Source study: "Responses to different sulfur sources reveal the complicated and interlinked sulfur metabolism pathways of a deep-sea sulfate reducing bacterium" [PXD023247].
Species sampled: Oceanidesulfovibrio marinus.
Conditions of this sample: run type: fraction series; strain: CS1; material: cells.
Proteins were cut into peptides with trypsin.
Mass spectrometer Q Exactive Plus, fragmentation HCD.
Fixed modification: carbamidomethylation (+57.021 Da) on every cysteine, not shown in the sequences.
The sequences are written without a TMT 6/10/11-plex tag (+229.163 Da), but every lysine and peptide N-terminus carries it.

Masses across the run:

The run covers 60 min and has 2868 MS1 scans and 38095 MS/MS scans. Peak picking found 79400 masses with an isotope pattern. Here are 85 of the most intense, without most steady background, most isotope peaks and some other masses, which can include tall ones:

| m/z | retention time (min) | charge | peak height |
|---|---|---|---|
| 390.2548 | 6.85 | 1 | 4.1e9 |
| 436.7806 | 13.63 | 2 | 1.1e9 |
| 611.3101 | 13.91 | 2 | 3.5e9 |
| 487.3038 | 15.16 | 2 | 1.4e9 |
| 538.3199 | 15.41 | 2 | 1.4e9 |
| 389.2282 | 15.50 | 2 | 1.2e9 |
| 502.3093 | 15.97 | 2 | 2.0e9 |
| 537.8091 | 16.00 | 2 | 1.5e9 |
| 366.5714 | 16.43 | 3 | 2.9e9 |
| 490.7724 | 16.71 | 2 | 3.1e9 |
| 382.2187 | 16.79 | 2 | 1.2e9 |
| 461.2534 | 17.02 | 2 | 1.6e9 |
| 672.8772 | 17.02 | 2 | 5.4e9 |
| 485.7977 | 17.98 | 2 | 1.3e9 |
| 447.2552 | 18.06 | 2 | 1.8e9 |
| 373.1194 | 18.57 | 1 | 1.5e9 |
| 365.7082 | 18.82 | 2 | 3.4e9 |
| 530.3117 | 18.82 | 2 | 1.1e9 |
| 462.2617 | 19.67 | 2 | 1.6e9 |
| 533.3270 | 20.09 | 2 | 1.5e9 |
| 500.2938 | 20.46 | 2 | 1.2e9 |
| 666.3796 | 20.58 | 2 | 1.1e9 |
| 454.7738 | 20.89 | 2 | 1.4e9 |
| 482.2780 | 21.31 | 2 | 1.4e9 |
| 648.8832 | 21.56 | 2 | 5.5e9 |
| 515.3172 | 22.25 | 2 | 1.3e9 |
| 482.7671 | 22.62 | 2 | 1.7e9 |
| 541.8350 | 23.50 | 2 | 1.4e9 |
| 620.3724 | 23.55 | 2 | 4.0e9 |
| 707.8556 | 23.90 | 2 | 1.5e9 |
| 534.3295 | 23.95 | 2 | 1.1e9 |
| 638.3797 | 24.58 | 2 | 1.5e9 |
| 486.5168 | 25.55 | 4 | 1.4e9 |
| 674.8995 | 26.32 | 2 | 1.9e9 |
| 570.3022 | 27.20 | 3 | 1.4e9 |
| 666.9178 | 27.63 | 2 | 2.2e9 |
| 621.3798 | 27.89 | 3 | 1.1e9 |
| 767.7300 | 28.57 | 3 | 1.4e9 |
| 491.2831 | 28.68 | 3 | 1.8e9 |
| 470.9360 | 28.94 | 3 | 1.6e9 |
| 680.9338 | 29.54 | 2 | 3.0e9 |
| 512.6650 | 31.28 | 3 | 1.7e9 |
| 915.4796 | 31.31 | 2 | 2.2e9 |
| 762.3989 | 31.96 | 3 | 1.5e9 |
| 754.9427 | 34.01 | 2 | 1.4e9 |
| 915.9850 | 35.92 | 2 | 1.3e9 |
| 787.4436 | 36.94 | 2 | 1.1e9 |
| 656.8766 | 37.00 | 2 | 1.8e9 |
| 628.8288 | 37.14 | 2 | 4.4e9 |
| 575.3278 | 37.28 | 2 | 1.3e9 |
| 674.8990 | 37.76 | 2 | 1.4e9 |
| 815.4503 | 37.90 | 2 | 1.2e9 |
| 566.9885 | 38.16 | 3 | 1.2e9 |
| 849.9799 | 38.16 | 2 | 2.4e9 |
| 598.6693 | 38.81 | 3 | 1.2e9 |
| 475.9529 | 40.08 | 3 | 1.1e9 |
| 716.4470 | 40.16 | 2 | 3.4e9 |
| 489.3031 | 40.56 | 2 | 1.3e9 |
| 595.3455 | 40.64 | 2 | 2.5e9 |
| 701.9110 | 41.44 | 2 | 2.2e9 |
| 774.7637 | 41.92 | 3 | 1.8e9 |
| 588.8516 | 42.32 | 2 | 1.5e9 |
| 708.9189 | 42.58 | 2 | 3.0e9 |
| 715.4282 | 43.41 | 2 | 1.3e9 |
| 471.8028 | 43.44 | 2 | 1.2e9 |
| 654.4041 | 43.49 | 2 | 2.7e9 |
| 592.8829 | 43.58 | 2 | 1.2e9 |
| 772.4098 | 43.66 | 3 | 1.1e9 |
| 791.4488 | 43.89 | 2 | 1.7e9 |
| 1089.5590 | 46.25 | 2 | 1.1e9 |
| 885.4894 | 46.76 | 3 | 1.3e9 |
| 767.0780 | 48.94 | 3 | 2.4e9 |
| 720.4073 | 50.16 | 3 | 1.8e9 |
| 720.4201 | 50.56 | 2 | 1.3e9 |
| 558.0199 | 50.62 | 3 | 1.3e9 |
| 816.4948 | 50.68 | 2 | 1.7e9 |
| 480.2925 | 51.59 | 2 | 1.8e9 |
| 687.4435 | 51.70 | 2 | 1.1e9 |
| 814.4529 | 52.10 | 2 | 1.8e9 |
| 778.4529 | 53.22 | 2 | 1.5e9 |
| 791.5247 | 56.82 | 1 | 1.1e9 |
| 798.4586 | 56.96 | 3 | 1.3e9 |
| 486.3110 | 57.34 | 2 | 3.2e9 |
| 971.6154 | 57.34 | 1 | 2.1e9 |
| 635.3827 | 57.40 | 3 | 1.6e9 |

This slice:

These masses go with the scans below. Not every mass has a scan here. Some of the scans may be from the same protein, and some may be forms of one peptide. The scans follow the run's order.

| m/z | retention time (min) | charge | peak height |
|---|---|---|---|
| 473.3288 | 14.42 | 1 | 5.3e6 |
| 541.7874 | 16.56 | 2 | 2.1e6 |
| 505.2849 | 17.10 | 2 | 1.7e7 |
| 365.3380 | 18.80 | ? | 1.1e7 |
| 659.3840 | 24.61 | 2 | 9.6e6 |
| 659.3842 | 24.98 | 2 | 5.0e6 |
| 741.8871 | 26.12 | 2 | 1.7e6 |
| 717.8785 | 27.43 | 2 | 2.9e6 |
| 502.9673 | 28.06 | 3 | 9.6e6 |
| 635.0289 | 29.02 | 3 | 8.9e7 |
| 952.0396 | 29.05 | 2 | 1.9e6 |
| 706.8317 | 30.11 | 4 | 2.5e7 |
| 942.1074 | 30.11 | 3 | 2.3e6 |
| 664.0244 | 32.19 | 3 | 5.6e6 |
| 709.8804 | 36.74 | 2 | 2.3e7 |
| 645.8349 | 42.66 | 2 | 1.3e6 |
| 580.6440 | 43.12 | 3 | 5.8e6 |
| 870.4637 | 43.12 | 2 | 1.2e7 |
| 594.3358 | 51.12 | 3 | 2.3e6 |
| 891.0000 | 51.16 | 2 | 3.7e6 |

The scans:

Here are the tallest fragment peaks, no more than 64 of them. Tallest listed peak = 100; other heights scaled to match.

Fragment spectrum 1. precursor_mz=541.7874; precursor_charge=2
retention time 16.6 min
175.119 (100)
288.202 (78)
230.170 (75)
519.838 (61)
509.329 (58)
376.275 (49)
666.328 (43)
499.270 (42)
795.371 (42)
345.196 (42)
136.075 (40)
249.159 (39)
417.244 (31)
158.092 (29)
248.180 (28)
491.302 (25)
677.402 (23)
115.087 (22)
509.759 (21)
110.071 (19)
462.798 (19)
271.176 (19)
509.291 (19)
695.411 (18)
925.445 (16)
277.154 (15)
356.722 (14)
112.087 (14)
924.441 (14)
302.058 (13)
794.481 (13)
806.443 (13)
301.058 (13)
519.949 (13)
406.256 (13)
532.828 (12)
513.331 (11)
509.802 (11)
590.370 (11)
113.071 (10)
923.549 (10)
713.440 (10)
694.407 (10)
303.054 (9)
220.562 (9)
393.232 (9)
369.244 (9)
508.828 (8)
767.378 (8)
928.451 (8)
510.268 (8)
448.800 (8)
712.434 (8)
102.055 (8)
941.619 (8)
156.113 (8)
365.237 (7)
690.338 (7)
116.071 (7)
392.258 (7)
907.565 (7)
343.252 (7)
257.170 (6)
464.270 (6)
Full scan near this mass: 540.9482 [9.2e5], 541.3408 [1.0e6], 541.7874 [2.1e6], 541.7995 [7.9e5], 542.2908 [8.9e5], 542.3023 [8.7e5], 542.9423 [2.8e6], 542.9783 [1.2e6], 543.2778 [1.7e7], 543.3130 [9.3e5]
Peaks accounted for: 175.12: y1 | 288.20: y2 | 417.24: y3 | 690.34: y6 | 393.23: b1 | 464.27: b2 | 666.33: b4 | 795.37: b5 | 158.09: y1-NH3 | 271.18: y2-NH3 | 365.24: a1 | 767.38: a5 | 102.06: immonium E | 112.09: immonium R-NH3 | 136.08: immonium Y | 230.17: intact tag
Top candidate: YASDELR (95%)
Protein: Isoleucine--tRNA ligase (ileS, A0A6P1ZMJ1)

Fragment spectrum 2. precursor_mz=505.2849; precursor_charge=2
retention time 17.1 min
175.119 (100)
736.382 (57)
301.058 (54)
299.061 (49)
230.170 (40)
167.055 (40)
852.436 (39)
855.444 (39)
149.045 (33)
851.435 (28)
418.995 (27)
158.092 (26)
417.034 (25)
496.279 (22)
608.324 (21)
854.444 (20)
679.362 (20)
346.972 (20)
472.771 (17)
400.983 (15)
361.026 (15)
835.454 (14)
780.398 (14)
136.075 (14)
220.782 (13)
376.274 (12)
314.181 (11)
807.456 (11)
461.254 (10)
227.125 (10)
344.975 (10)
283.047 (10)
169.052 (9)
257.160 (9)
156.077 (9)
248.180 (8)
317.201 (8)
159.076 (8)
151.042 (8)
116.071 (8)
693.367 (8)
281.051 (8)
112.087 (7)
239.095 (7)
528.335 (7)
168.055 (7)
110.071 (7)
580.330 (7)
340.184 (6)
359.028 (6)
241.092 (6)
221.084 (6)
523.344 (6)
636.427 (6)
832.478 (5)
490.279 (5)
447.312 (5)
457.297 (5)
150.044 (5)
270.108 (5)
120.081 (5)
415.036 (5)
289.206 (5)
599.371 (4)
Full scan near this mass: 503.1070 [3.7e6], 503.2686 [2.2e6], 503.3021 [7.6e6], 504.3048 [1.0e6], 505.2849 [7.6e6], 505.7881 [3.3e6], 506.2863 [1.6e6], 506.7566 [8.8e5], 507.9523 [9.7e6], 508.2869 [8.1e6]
Peaks accounted for: 175.12: y1 | 693.37: y7 | 317.20: b1 | 461.25: b3 | 608.32: b4 | 679.36: b5 | 736.38: b6 | 835.45: b7 | 158.09: y1-NH3 | 257.16: y2-NH3 | 314.18: y3-NH3 | 289.21: a1 | 580.33: a4 | 807.46: a7 | 496.28: p-H2O++ | 112.09: immonium R-NH3 | 120.08: immonium F | 230.17: intact tag
Top candidate: SGSFAGVR (99%)
Protein: histidine kinase (E8L03_18165, A0ABX6NJA9)

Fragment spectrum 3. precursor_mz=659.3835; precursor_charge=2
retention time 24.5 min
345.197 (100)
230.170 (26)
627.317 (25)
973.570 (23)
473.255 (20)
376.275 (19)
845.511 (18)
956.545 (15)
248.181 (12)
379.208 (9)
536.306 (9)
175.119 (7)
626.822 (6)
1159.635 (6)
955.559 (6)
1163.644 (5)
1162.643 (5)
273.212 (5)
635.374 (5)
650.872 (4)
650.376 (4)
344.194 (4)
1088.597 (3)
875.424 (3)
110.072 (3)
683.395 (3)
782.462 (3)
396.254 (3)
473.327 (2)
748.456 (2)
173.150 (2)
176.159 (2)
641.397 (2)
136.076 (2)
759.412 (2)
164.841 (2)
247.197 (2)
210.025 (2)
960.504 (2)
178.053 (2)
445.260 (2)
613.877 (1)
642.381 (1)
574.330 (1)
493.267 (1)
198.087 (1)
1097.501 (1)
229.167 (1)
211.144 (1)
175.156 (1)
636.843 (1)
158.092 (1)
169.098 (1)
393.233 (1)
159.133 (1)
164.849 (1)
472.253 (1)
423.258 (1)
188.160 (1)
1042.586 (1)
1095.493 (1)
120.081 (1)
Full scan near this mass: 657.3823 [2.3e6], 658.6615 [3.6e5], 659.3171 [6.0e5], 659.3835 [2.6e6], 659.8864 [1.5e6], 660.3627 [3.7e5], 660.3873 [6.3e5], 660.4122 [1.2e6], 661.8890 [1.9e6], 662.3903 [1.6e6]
Peaks accounted for: 376.28: y1 | 536.31: y2 | 635.37: y3 | 748.46: y4 | 845.51: y5 | 423.26: y5++ | 973.57: y6 | 345.20: b1 | 473.26: b2 | 683.40: b4 | 782.46: b5 | 956.55: y6-NH3 | 445.26: a2 | 650.38: p-H2O++ | 650.87: p-NH3++ | 211.14: internal-PL | 230.17: intact tag
Top candidate: N[+0.9840]QPLVCK (99%)
Protein: Transcriptional regulator (DQK91_08620, A0A6P1ZL39)

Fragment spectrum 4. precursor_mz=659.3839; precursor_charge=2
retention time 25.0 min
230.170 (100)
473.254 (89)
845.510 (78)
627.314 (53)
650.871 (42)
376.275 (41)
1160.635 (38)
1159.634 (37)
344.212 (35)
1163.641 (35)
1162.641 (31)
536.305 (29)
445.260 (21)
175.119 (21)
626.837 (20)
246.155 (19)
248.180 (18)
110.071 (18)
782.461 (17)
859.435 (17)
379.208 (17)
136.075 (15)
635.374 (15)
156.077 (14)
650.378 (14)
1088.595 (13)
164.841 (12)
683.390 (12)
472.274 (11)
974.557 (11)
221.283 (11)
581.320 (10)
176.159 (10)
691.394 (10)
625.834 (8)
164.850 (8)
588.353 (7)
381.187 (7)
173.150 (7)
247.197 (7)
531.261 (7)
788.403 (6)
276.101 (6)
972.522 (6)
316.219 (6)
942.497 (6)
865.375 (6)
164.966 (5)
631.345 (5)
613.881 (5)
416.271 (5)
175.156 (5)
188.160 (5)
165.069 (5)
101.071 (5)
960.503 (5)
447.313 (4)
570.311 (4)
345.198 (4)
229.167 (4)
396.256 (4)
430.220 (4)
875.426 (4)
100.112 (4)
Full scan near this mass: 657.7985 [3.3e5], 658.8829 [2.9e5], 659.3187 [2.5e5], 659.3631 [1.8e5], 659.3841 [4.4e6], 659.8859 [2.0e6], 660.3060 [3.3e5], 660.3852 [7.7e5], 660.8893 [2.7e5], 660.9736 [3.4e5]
Same precursor as scan 3. A modification may sit on another residue here, which would move the fragments between the two sites. The peaks in common include scan 3's b2, b4, b5, y1, y2, y3 and y5.
Peaks accounted for: 376.28: y1 | 536.31: y2 | 635.37: y3 | 845.51: y5 | 974.56: y6 | 344.21: b1 | 473.25: b2 | 570.31: b3 | 683.39: b4 | 782.46: b5 | 942.50: b6 | 316.22: a1 | 445.26: a2 | 650.38: p-H2O++ | 650.87: p-NH3++ | 230.17: intact tag
Top candidate: NQ[+0.9840]PLVCK (95%)
Protein: Transcriptional regulator (DQK91_08620, A0A6P1ZL39)

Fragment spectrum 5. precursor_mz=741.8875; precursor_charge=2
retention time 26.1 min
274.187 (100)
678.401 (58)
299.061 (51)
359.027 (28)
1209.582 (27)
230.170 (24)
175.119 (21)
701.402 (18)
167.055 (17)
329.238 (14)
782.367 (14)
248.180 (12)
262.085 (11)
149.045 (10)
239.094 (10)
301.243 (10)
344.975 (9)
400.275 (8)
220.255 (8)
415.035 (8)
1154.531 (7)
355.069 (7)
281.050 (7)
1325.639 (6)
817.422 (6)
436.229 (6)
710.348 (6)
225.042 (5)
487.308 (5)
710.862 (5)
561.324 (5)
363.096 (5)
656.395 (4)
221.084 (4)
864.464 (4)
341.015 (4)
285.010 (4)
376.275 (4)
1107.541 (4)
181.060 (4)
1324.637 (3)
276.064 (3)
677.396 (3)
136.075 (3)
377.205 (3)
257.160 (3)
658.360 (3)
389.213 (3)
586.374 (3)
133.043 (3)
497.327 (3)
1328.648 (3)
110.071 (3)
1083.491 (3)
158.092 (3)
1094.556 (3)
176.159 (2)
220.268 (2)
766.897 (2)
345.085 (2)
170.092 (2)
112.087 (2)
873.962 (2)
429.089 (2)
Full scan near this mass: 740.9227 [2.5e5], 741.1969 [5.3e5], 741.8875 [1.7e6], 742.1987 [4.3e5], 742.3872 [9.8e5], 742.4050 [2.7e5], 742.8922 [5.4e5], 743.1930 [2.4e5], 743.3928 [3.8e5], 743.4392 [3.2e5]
Peaks accounted for: 175.12: y1 | 274.19: y2 | 389.21: y3 | 782.37: y6 | 1083.49: y9 | 1154.53: y10 | 329.24: b1 | 400.28: b2 | 487.31: b3 | 586.37: b4 | 701.40: b5 | 864.46: b6 | 1094.56: b8 | 1209.58: b9 | 158.09: y1-NH3 | 257.16: y2-NH3 | 301.24: a1 | 112.09: immonium R-NH3 | 136.08: immonium Y | 230.17: intact tag
Top candidate: VASVDYTEDVR (99%)
Protein: Isoleucine--tRNA ligase (ileS, A0A6P1ZMJ1)

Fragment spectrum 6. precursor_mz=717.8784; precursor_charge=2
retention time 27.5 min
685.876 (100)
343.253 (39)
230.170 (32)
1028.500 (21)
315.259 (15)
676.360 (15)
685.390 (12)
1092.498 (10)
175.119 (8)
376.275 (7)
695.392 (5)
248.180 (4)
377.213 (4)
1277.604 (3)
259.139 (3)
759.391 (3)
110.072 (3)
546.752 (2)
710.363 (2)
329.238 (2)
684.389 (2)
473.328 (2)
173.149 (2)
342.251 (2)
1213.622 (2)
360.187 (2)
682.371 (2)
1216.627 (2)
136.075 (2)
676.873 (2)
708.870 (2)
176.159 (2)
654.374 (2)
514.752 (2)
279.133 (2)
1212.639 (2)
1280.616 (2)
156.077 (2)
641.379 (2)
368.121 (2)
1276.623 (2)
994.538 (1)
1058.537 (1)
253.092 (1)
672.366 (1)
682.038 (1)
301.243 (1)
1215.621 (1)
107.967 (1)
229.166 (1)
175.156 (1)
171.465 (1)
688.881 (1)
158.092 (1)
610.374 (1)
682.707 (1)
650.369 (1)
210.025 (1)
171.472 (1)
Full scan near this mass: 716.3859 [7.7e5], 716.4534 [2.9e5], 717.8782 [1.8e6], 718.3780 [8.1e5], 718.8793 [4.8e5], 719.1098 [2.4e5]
Peaks accounted for: 175.12: y1 | 377.21: y3 | 676.36: y6 | 1092.50: y10 | 546.75: y10++ | 343.25: b1 | 759.39: b5 | 1058.54: b8 | 158.09: y1-NH3 | 259.14: y2-NH3 | 360.19: y3-NH3 | 1028.50: y10-CH4SO | 514.75: y10-CH4SO++ | 695.39: b5-CH4SO | 994.54: b8-CH4SO | 315.26: a1 | 685.88: p-CH4SO++ | 708.87: p-H2O++ | 230.17: intact tag
Top candidate: LPGM[+15.9949]DGLETTR (90%)
Protein: histidine kinase (E8L03_18165, A0ABX6NJA9)

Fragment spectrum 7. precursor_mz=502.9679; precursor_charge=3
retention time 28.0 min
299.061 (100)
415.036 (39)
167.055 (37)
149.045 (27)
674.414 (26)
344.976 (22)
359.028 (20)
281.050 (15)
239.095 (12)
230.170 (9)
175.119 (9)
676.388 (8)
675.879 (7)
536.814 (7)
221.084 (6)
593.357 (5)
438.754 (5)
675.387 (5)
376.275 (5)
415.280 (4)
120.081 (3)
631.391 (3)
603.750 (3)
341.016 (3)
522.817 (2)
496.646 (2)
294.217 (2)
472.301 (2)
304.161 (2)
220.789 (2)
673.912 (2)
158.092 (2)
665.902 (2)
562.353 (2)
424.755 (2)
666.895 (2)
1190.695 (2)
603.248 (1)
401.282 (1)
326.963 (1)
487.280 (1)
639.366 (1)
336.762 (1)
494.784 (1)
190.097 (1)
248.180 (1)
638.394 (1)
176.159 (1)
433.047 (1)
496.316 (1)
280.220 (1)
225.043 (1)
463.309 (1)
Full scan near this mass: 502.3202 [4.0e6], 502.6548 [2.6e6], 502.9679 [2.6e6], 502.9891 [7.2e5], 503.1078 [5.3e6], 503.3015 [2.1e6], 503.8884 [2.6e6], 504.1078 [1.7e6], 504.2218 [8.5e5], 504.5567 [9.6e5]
Peaks accounted for: 175.12: y1 | 631.39: y5 | 438.75: b3++ | 487.28: b4++ | 536.81: b5++ | 593.36: b6++ | 666.90: b7++ | 158.09: y1-NH3 | 120.08: immonium F | 230.17: intact tag
Top candidate: CKEPVIFR (90%)
Protein: Isoleucine--tRNA ligase (ileS, A0A6P1ZMJ1)

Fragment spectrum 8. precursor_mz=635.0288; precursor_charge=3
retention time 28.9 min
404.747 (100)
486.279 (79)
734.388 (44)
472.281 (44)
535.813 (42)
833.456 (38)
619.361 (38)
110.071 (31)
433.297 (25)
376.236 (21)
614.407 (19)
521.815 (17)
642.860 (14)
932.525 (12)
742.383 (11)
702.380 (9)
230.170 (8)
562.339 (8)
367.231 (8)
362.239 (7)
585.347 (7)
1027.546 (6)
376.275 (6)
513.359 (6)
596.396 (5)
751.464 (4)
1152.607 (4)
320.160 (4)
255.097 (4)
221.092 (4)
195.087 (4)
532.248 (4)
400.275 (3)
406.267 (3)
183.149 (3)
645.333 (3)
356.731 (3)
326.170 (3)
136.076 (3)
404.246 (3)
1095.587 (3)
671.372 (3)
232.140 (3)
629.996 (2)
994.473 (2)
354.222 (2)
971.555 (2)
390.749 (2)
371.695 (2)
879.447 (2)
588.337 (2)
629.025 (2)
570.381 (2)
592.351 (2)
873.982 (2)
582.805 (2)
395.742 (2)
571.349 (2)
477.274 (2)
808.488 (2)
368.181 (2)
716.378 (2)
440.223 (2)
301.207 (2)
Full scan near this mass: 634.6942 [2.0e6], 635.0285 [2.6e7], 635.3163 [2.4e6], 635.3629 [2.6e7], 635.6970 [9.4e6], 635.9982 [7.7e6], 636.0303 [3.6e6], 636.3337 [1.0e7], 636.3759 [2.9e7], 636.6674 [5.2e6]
Peaks accounted for: 376.28: y1 | 433.30: y2 | 562.34: y3 | 619.36: y4 | 734.39: y5 | 833.46: y6 | 932.53: y7 | 1095.59: y8 | 1152.61: y9 | 645.33: y10++ | 301.21: b1 | 400.28: b2 | 513.36: b3 | 614.41: b4 | 751.46: b5 | 376.24: b5++ | 808.49: b6 | 404.75: b6++ | 971.56: b7 | 486.28: b7++ | 535.81: b8++ | 585.35: b9++ | 642.86: b10++ | 671.37: b11++ | 716.38: y5-H2O | 596.40: b4-H2O | 367.23: b5-H2O++ | 395.74: b6-H2O++ | 477.27: b7-H2O++ | 629.03: p-H2O+++ | 195.09: internal-HG | 221.09: internal-GY | 320.16: internal-GYV | 110.07: immonium H | 136.08: immonium Y | 230.17: intact tag
Top candidate: AVLTHGYVVDGEGK (99%)
Protein: Isoleucine--tRNA ligase (ileS, A0A6P1ZMJ1)
Probable co-eluting peptide: GVAMNPIDHPLGGGEGR [z=3] - 232.14: y2 | 532.25: y6 | 588.34: b4 | 702.38: b5 | 742.38: y8 | 879.45: y9 | 994.47: y10 | 1027.55: b8

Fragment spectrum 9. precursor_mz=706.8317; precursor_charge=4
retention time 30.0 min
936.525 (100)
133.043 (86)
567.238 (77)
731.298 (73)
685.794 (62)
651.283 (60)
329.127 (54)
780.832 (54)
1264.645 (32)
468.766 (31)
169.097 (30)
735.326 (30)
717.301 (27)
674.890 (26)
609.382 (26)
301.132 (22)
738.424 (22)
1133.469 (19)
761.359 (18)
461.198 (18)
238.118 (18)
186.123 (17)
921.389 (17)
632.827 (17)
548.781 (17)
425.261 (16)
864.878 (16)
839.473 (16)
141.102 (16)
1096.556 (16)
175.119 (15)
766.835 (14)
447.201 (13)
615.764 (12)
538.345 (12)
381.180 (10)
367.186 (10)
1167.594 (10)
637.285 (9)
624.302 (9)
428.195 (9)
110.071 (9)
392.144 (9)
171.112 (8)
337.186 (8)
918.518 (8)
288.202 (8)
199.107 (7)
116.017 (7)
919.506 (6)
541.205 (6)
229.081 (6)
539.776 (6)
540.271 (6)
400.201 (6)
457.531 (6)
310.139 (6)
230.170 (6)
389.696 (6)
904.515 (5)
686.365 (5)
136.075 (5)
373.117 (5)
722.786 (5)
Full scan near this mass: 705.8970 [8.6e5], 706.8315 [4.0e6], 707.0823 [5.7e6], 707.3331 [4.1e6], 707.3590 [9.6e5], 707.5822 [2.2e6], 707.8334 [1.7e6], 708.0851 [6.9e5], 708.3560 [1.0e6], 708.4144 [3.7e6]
Peaks accounted for: 175.12: y1 | 288.20: y2 | 425.26: y3 | 538.35: y4 | 609.38: y5 | 738.42: y6 | 839.47: y7 | 936.53: y8 | 468.77: y8++ | 1096.56: y9 | 548.78: y9++ | 1167.59: y10 | 1264.65: y11 | 632.83: y11++ | 624.30: b3 | 761.36: b4 | 381.18: b4++ | 921.39: b5 | 461.20: b5++ | 1133.47: b7 | 567.24: b7++ | 615.76: b8++ | 651.28: b9++ | 731.30: b10++ | 780.83: b11++ | 864.88: b13++ | 918.52: y8-H2O | 919.51: y8-NH3 | 539.78: y9-H2O++ | 540.27: y9-NH3++ | 141.10: internal-PA-CO | 169.10: internal-PA | 171.11: internal-PT-CO | 199.11: internal-PT | 310.14: internal-PDP | 329.13: internal-PAC | 373.12: internal-CPD | 428.20: internal-PACV | 541.21: internal-PDPAC | 110.07: immonium H | 133.04: immonium C(cam) | 136.08: immonium Y | 230.17: intact tag
Top candidate: ACYHCPDPACVPACPTEAIHIR (99%)
Protein: 4Fe-4S dicluster domain-containing protein (E8L03_06390, A0ABX6NG44)

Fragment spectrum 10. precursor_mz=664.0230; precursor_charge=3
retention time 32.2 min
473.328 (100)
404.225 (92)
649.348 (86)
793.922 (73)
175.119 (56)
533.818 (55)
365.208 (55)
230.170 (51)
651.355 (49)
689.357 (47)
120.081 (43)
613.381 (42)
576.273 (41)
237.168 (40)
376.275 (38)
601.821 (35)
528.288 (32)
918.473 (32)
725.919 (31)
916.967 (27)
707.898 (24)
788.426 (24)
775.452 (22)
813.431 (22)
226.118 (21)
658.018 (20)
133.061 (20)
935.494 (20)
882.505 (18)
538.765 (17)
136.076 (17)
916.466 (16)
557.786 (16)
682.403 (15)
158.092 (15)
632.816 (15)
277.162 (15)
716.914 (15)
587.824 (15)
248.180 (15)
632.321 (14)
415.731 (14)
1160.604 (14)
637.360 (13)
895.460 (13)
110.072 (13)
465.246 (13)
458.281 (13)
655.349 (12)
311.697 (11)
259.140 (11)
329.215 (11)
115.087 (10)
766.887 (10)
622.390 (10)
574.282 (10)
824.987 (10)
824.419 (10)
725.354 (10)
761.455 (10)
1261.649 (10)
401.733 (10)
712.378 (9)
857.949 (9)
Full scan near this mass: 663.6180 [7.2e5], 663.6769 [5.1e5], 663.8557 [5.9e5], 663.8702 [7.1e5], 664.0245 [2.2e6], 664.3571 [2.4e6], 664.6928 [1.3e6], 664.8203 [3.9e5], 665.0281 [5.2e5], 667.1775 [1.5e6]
Peaks accounted for: 175.12: y1 | 404.23: y3 | 576.27: y5 | 689.36: y6 | 788.43: y7 | 935.49: y8 | 1160.60: y10 | 1261.65: y11 | 766.89: y13++ | 458.28: b2 | 365.21: b4++ | 415.73: b5++ | 528.29: b7++ | 601.82: b8++ | 651.36: b9++ | 707.90: b10++ | 793.92: b12++ | 857.95: b13++ | 158.09: y1-NH3 | 259.14: y2-NH3 | 918.47: y8-NH3 | 712.38: b4-NH3 | 813.43: b5-NH3 | 658.02: p-H2O+++ | 226.12: internal-PQ | 120.08: immonium F | 230.17: intact tag
Top candidate: IDRDTPQFVIGDQTR (99%)
Protein: histidine kinase (E8L03_18165, A0ABX6NJA9)

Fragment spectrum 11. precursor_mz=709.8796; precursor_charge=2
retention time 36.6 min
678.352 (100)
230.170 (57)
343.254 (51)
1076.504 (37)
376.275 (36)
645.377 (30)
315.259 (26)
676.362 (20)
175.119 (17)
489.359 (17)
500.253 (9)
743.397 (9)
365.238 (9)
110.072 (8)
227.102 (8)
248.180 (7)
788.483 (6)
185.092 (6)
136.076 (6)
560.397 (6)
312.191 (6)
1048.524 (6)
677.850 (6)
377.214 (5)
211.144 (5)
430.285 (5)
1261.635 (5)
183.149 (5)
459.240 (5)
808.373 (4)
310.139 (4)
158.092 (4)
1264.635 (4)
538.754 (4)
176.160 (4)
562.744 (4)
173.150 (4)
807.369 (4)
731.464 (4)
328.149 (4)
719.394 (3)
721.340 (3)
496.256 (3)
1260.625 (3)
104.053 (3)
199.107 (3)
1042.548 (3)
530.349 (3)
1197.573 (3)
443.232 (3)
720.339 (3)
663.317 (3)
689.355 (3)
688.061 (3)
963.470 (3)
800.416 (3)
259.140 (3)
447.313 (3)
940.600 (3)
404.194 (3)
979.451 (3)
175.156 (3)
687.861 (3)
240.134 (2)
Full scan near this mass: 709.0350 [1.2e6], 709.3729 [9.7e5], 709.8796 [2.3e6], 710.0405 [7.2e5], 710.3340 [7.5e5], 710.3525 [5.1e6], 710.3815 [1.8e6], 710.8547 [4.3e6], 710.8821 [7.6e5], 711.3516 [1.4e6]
Relative to scan 6, this peptide measures about 16.00 Da lighter. Recurring here: scan 6's b1, y1, y3 and y6. Moved by the same mass, divided by the ion's charge: scan 6's b5 to 743.40, b8 to 1042.55, y10 to 1076.50, y10++ to 538.75.
Peaks accounted for: 175.12: y1 | 377.21: y3 | 676.36: y6 | 979.45: y9 | 1076.50: y10 | 538.75: y10++ | 343.25: b1 | 743.40: b5 | 800.42: b6 | 1042.55: b8 | 158.09: y1-NH3 | 259.14: y2-NH3 | 315.26: a1 | 104.05: immonium M | 230.17: intact tag
Top candidate: LPGMDGLETTR (99%)
Protein: histidine kinase (E8L03_18165, A0ABX6NJA9)

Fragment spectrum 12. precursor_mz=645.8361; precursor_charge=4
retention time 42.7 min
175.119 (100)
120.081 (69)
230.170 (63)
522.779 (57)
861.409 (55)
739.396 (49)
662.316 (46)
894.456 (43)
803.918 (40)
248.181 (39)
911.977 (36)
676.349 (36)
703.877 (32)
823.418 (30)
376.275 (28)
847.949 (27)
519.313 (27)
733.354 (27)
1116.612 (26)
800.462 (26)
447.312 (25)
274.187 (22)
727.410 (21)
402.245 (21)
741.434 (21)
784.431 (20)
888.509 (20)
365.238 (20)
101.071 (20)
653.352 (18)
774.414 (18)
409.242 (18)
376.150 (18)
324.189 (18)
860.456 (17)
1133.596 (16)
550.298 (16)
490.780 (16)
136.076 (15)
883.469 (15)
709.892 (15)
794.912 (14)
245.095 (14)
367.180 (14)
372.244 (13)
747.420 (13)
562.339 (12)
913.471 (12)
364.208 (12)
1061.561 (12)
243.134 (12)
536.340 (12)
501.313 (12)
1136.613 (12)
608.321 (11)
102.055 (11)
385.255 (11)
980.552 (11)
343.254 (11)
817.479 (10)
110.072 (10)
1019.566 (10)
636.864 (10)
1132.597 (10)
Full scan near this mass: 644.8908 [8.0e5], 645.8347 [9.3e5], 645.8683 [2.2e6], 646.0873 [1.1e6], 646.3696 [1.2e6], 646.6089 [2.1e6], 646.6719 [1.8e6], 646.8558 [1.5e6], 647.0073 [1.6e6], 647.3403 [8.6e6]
Peaks accounted for: none made
Top candidate: no peptide assigned

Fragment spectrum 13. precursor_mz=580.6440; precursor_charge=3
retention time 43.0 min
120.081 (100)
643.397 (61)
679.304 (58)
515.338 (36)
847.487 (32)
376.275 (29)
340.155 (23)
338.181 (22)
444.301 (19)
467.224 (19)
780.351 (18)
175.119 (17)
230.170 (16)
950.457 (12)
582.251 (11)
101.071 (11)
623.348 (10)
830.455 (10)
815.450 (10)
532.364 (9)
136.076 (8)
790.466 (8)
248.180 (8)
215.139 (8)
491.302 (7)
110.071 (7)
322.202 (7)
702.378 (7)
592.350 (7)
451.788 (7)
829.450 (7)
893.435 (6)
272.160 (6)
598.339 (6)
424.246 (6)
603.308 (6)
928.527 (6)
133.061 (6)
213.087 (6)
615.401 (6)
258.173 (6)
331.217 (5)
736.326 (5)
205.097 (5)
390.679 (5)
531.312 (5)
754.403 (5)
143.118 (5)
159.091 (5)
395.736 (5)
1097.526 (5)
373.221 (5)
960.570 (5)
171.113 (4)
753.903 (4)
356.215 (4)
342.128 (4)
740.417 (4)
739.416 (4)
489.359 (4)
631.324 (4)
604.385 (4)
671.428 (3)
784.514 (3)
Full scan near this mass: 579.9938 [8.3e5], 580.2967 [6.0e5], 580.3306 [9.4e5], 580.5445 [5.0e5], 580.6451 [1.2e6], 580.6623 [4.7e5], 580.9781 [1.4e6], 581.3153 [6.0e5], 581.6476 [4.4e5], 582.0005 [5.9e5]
Peaks accounted for: 175.12: y1 | 338.18: y2 | 467.22: y3 | 582.25: y4 | 679.30: y5 | 340.16: y5++ | 780.35: y6 | 390.68: y6++ | 893.44: y7 | 950.46: y8 | 1097.53: y9 | 331.22: b1 | 444.30: b2 | 515.34: b3 | 643.40: b4 | 790.47: b5 | 847.49: b6 | 960.57: b7 | 830.46: b6-NH3 | 615.40: a4 | 143.12: internal-GL-CO | 171.11: internal-GL | 205.10: internal-FG | 213.09: internal-PD | 215.14: internal-LT | 272.16: internal-GLT | 342.13: internal-PDE | 101.07: immonium Q | 120.08: immonium F | 136.08: immonium Y | 230.17: intact tag
Top candidate: TLAQFGLTPDEYR (99%)
Protein: Transcriptional regulator (DQK91_08620, A0A6P1ZL39)

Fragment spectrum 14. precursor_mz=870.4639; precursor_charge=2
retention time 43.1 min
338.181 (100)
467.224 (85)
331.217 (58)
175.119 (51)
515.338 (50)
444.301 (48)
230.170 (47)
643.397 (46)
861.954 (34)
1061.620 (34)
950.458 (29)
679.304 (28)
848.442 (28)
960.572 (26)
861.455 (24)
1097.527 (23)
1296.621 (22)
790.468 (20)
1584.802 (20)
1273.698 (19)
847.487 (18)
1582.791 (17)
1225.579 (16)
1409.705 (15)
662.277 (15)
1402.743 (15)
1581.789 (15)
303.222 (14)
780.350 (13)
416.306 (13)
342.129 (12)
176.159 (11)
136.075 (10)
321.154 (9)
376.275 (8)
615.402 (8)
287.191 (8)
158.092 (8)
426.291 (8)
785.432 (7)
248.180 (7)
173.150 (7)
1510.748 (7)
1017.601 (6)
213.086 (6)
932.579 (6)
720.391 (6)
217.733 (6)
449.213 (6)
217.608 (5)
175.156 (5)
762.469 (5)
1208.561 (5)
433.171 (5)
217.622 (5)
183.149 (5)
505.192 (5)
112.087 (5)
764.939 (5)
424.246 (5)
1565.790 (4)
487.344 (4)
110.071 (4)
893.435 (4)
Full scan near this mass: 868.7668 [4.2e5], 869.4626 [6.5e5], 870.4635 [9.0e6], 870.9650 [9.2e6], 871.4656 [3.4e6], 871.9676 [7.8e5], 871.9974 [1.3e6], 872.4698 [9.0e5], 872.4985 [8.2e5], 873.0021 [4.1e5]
Same neutral mass as scan 13, in a different charge state and at about the same time. Recurring here: that scan's y1, y2, y3, y5, y6, y7, y8 and y9.
Peaks accounted for: 175.12: y1 | 338.18: y2 | 467.22: y3 | 679.30: y5 | 780.35: y6 | 893.44: y7 | 950.46: y8 | 1097.53: y9 | 1225.58: y10 | 1296.62: y11 | 1409.71: y12 | 331.22: b1 | 444.30: b2 | 515.34: b3 | 643.40: b4 | 790.47: b5 | 847.49: b6 | 960.57: b7 | 1061.62: b8 | 1273.70: b10 | 1402.74: b11 | 1565.79: b12 | 158.09: y1-NH3 | 321.15: y2-NH3 | 449.21: y3-H2O | 662.28: y5-NH3 | 1208.56: y10-NH3 | 426.29: b2-H2O | 303.22: a1 | 416.31: a2 | 487.34: a3 | 615.40: a4 | 762.47: a5 | 932.58: a7 | 861.46: p-H2O++ | 861.95: p-NH3++ | 213.09: internal-PD | 342.13: internal-PDE | 505.19: internal-PDEY | 112.09: immonium R-NH3 | 136.08: immonium Y | 230.17: intact tag
Top candidate: TLAQFGLTPDEYR (99%)
Protein: Transcriptional regulator (DQK91_08620, A0A6P1ZL39)

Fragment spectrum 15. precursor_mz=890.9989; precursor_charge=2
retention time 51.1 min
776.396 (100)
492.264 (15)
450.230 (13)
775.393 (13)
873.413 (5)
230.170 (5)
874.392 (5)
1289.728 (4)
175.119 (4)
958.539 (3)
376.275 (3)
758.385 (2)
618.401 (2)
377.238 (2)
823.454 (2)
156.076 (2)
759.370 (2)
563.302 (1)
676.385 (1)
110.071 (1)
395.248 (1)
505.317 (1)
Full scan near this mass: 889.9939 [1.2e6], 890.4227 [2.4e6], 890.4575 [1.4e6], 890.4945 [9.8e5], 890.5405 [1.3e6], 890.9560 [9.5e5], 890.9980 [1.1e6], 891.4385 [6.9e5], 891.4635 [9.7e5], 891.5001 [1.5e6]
Peaks accounted for: 376.28: y1 | 505.32: y2 | 618.40: y3 | 958.54: y7 | 1289.73: y10 | 377.24: b1 | 492.26: b2 | 563.30: b3 | 676.39: b4 | 823.45: b5 | 230.17: intact tag
Top candidate: FN[+0.9840]ALFPGADIEK (99%)
Protein: Isoleucine--tRNA ligase (ileS, A0A6P1ZMJ1)

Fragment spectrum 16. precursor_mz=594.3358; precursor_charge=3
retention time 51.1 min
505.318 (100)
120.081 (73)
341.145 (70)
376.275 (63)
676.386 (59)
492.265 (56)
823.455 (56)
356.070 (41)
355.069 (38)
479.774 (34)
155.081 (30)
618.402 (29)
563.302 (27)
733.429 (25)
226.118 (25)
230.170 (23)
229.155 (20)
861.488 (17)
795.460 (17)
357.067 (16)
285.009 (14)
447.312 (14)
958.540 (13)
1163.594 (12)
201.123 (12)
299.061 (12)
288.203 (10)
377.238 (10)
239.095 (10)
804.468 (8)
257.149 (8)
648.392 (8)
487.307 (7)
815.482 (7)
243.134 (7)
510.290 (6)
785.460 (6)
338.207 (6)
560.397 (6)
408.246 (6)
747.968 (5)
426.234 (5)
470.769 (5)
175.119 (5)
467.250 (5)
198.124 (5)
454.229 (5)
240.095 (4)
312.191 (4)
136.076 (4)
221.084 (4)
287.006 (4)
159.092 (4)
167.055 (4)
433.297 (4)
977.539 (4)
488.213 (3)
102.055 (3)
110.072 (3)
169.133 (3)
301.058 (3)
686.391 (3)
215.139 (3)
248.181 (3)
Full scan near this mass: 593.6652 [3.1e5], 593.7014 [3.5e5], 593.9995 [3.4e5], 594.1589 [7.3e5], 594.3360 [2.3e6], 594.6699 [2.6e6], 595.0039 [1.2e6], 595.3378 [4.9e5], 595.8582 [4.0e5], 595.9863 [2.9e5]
The same neutral mass as scan 15, at another charge and at about the same time. Recurring here: that scan's b2, b3, b4, b5, y1, y2, y3 and y7.
Peaks accounted for: 376.28: y1 | 505.32: y2 | 618.40: y3 | 733.43: y4 | 804.47: y5 | 861.49: y6 | 958.54: y7 | 479.77: y7++ | 377.24: b1 | 492.27: b2 | 563.30: b3 | 676.39: b4 | 823.46: b5 | 1163.59: b9 | 487.31: y2-H2O | 470.77: y7-H2O++ | 648.39: a4 | 795.46: a5 | 155.08: internal-PG | 215.14: internal-IE-CO | 226.12: internal-PGA | 243.13: internal-IE | 341.15: internal-PGAD | 454.23: internal-PGADI | 102.06: immonium E | 120.08: immonium F | 230.17: intact tag
Top candidate: FN[+0.9840]ALFPGADIEK (99%)
Protein: Isoleucine--tRNA ligase (ileS, A0A6P1ZMJ1)

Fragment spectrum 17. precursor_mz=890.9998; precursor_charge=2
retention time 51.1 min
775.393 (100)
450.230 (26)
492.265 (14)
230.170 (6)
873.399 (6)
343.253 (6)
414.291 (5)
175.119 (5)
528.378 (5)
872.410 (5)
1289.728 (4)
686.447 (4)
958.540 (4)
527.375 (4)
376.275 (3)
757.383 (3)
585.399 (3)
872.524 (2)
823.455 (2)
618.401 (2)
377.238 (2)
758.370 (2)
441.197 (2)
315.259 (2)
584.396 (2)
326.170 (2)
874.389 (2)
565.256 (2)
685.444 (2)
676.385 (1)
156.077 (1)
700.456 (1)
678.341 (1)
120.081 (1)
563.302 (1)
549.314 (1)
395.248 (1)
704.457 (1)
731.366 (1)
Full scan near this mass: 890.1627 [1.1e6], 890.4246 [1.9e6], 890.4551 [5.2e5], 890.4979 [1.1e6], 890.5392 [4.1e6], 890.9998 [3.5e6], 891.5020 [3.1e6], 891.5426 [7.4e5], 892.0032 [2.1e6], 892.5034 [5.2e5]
The same neutral mass as scan 16, in a different charge state and at about the same time. Recurring here: that scan's b1, b2, b3, b4, b5, y1, y3 and y7.
Peaks accounted for: 376.28: y1 | 618.40: y3 | 958.54: y7 | 1289.73: y10 | 377.24: b1 | 492.27: b2 | 563.30: b3 | 676.39: b4 | 823.46: b5 | 120.08: immonium F | 230.17: intact tag
Top candidate: FN[+0.9840]ALFPGADIEK (85%); or none of these (15%)
Protein: Isoleucine--tRNA ligase (ileS, A0A6P1ZMJ1)

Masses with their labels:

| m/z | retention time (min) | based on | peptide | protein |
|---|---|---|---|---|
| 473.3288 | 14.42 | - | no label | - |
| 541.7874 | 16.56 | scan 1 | YASDELR | ileS |
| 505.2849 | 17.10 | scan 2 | SGSFAGVR | histidine kinase (A0ABX6NJA9) |
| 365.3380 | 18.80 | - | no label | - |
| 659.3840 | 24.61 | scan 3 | N[+0.9840]QPLVCK | Transcriptional regulator (A0A6P1ZL39) |
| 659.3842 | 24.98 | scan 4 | NQ[+0.9840]PLVCK | Transcriptional regulator (A0A6P1ZL39) |
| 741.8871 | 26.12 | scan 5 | VASVDYTEDVR | ileS |
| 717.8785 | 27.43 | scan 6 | LPGM[+15.9949]DGLETTR | histidine kinase (A0ABX6NJA9) |
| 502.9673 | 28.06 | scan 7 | CKEPVIFR | ileS |
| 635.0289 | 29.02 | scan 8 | AVLTHGYVVDGEGK | ileS |
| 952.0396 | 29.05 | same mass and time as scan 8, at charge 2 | AVLTHGYVVDGEGK | ileS |
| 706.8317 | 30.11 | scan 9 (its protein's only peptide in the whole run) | ACYHCPDPACVPACPTEAIHIR | 4Fe-4S dicluster domain-containing protein (A0ABX6NG44) (rests on one peptide) |
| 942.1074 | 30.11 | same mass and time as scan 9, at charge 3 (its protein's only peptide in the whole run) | ACYHCPDPACVPACPTEAIHIR | 4Fe-4S dicluster domain-containing protein (A0ABX6NG44) (rests on one peptide) |
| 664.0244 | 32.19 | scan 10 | IDRDTPQFVIGDQTR | histidine kinase (A0ABX6NJA9) |
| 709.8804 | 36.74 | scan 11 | LPGMDGLETTR | histidine kinase (A0ABX6NJA9) |
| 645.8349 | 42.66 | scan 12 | no label | - |
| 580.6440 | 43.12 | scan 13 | TLAQFGLTPDEYR | Transcriptional regulator (A0A6P1ZL39) |
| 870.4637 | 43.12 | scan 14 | TLAQFGLTPDEYR | Transcriptional regulator (A0A6P1ZL39) |
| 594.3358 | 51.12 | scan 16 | FN[+0.9840]ALFPGADIEK | ileS |
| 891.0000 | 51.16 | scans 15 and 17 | FN[+0.9840]ALFPGADIEK | ileS |

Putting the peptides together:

- Scans 1, 5, 7, 8, 15, 16 and 17: 5 peptides of Isoleucine--tRNA ligase (ileS, A0A6P1ZMJ1). These scans cover residues 226-237, 411-418, 601-614, 642-652 and 855-861 of its 949 residues.
- Scans 2, 6, 10 and 11: 3 peptides of histidine kinase (E8L03_18165, A0ABX6NJA9). These scans cover residues 510-524, 712-722 and 726-733 of its 800 residues.
- Scans 3, 4, 13 and 14: 2 peptides of Transcriptional regulator (DQK91_08620, A0A6P1ZL39). These scans cover residues 81-93 and 101-107 of its 129 residues.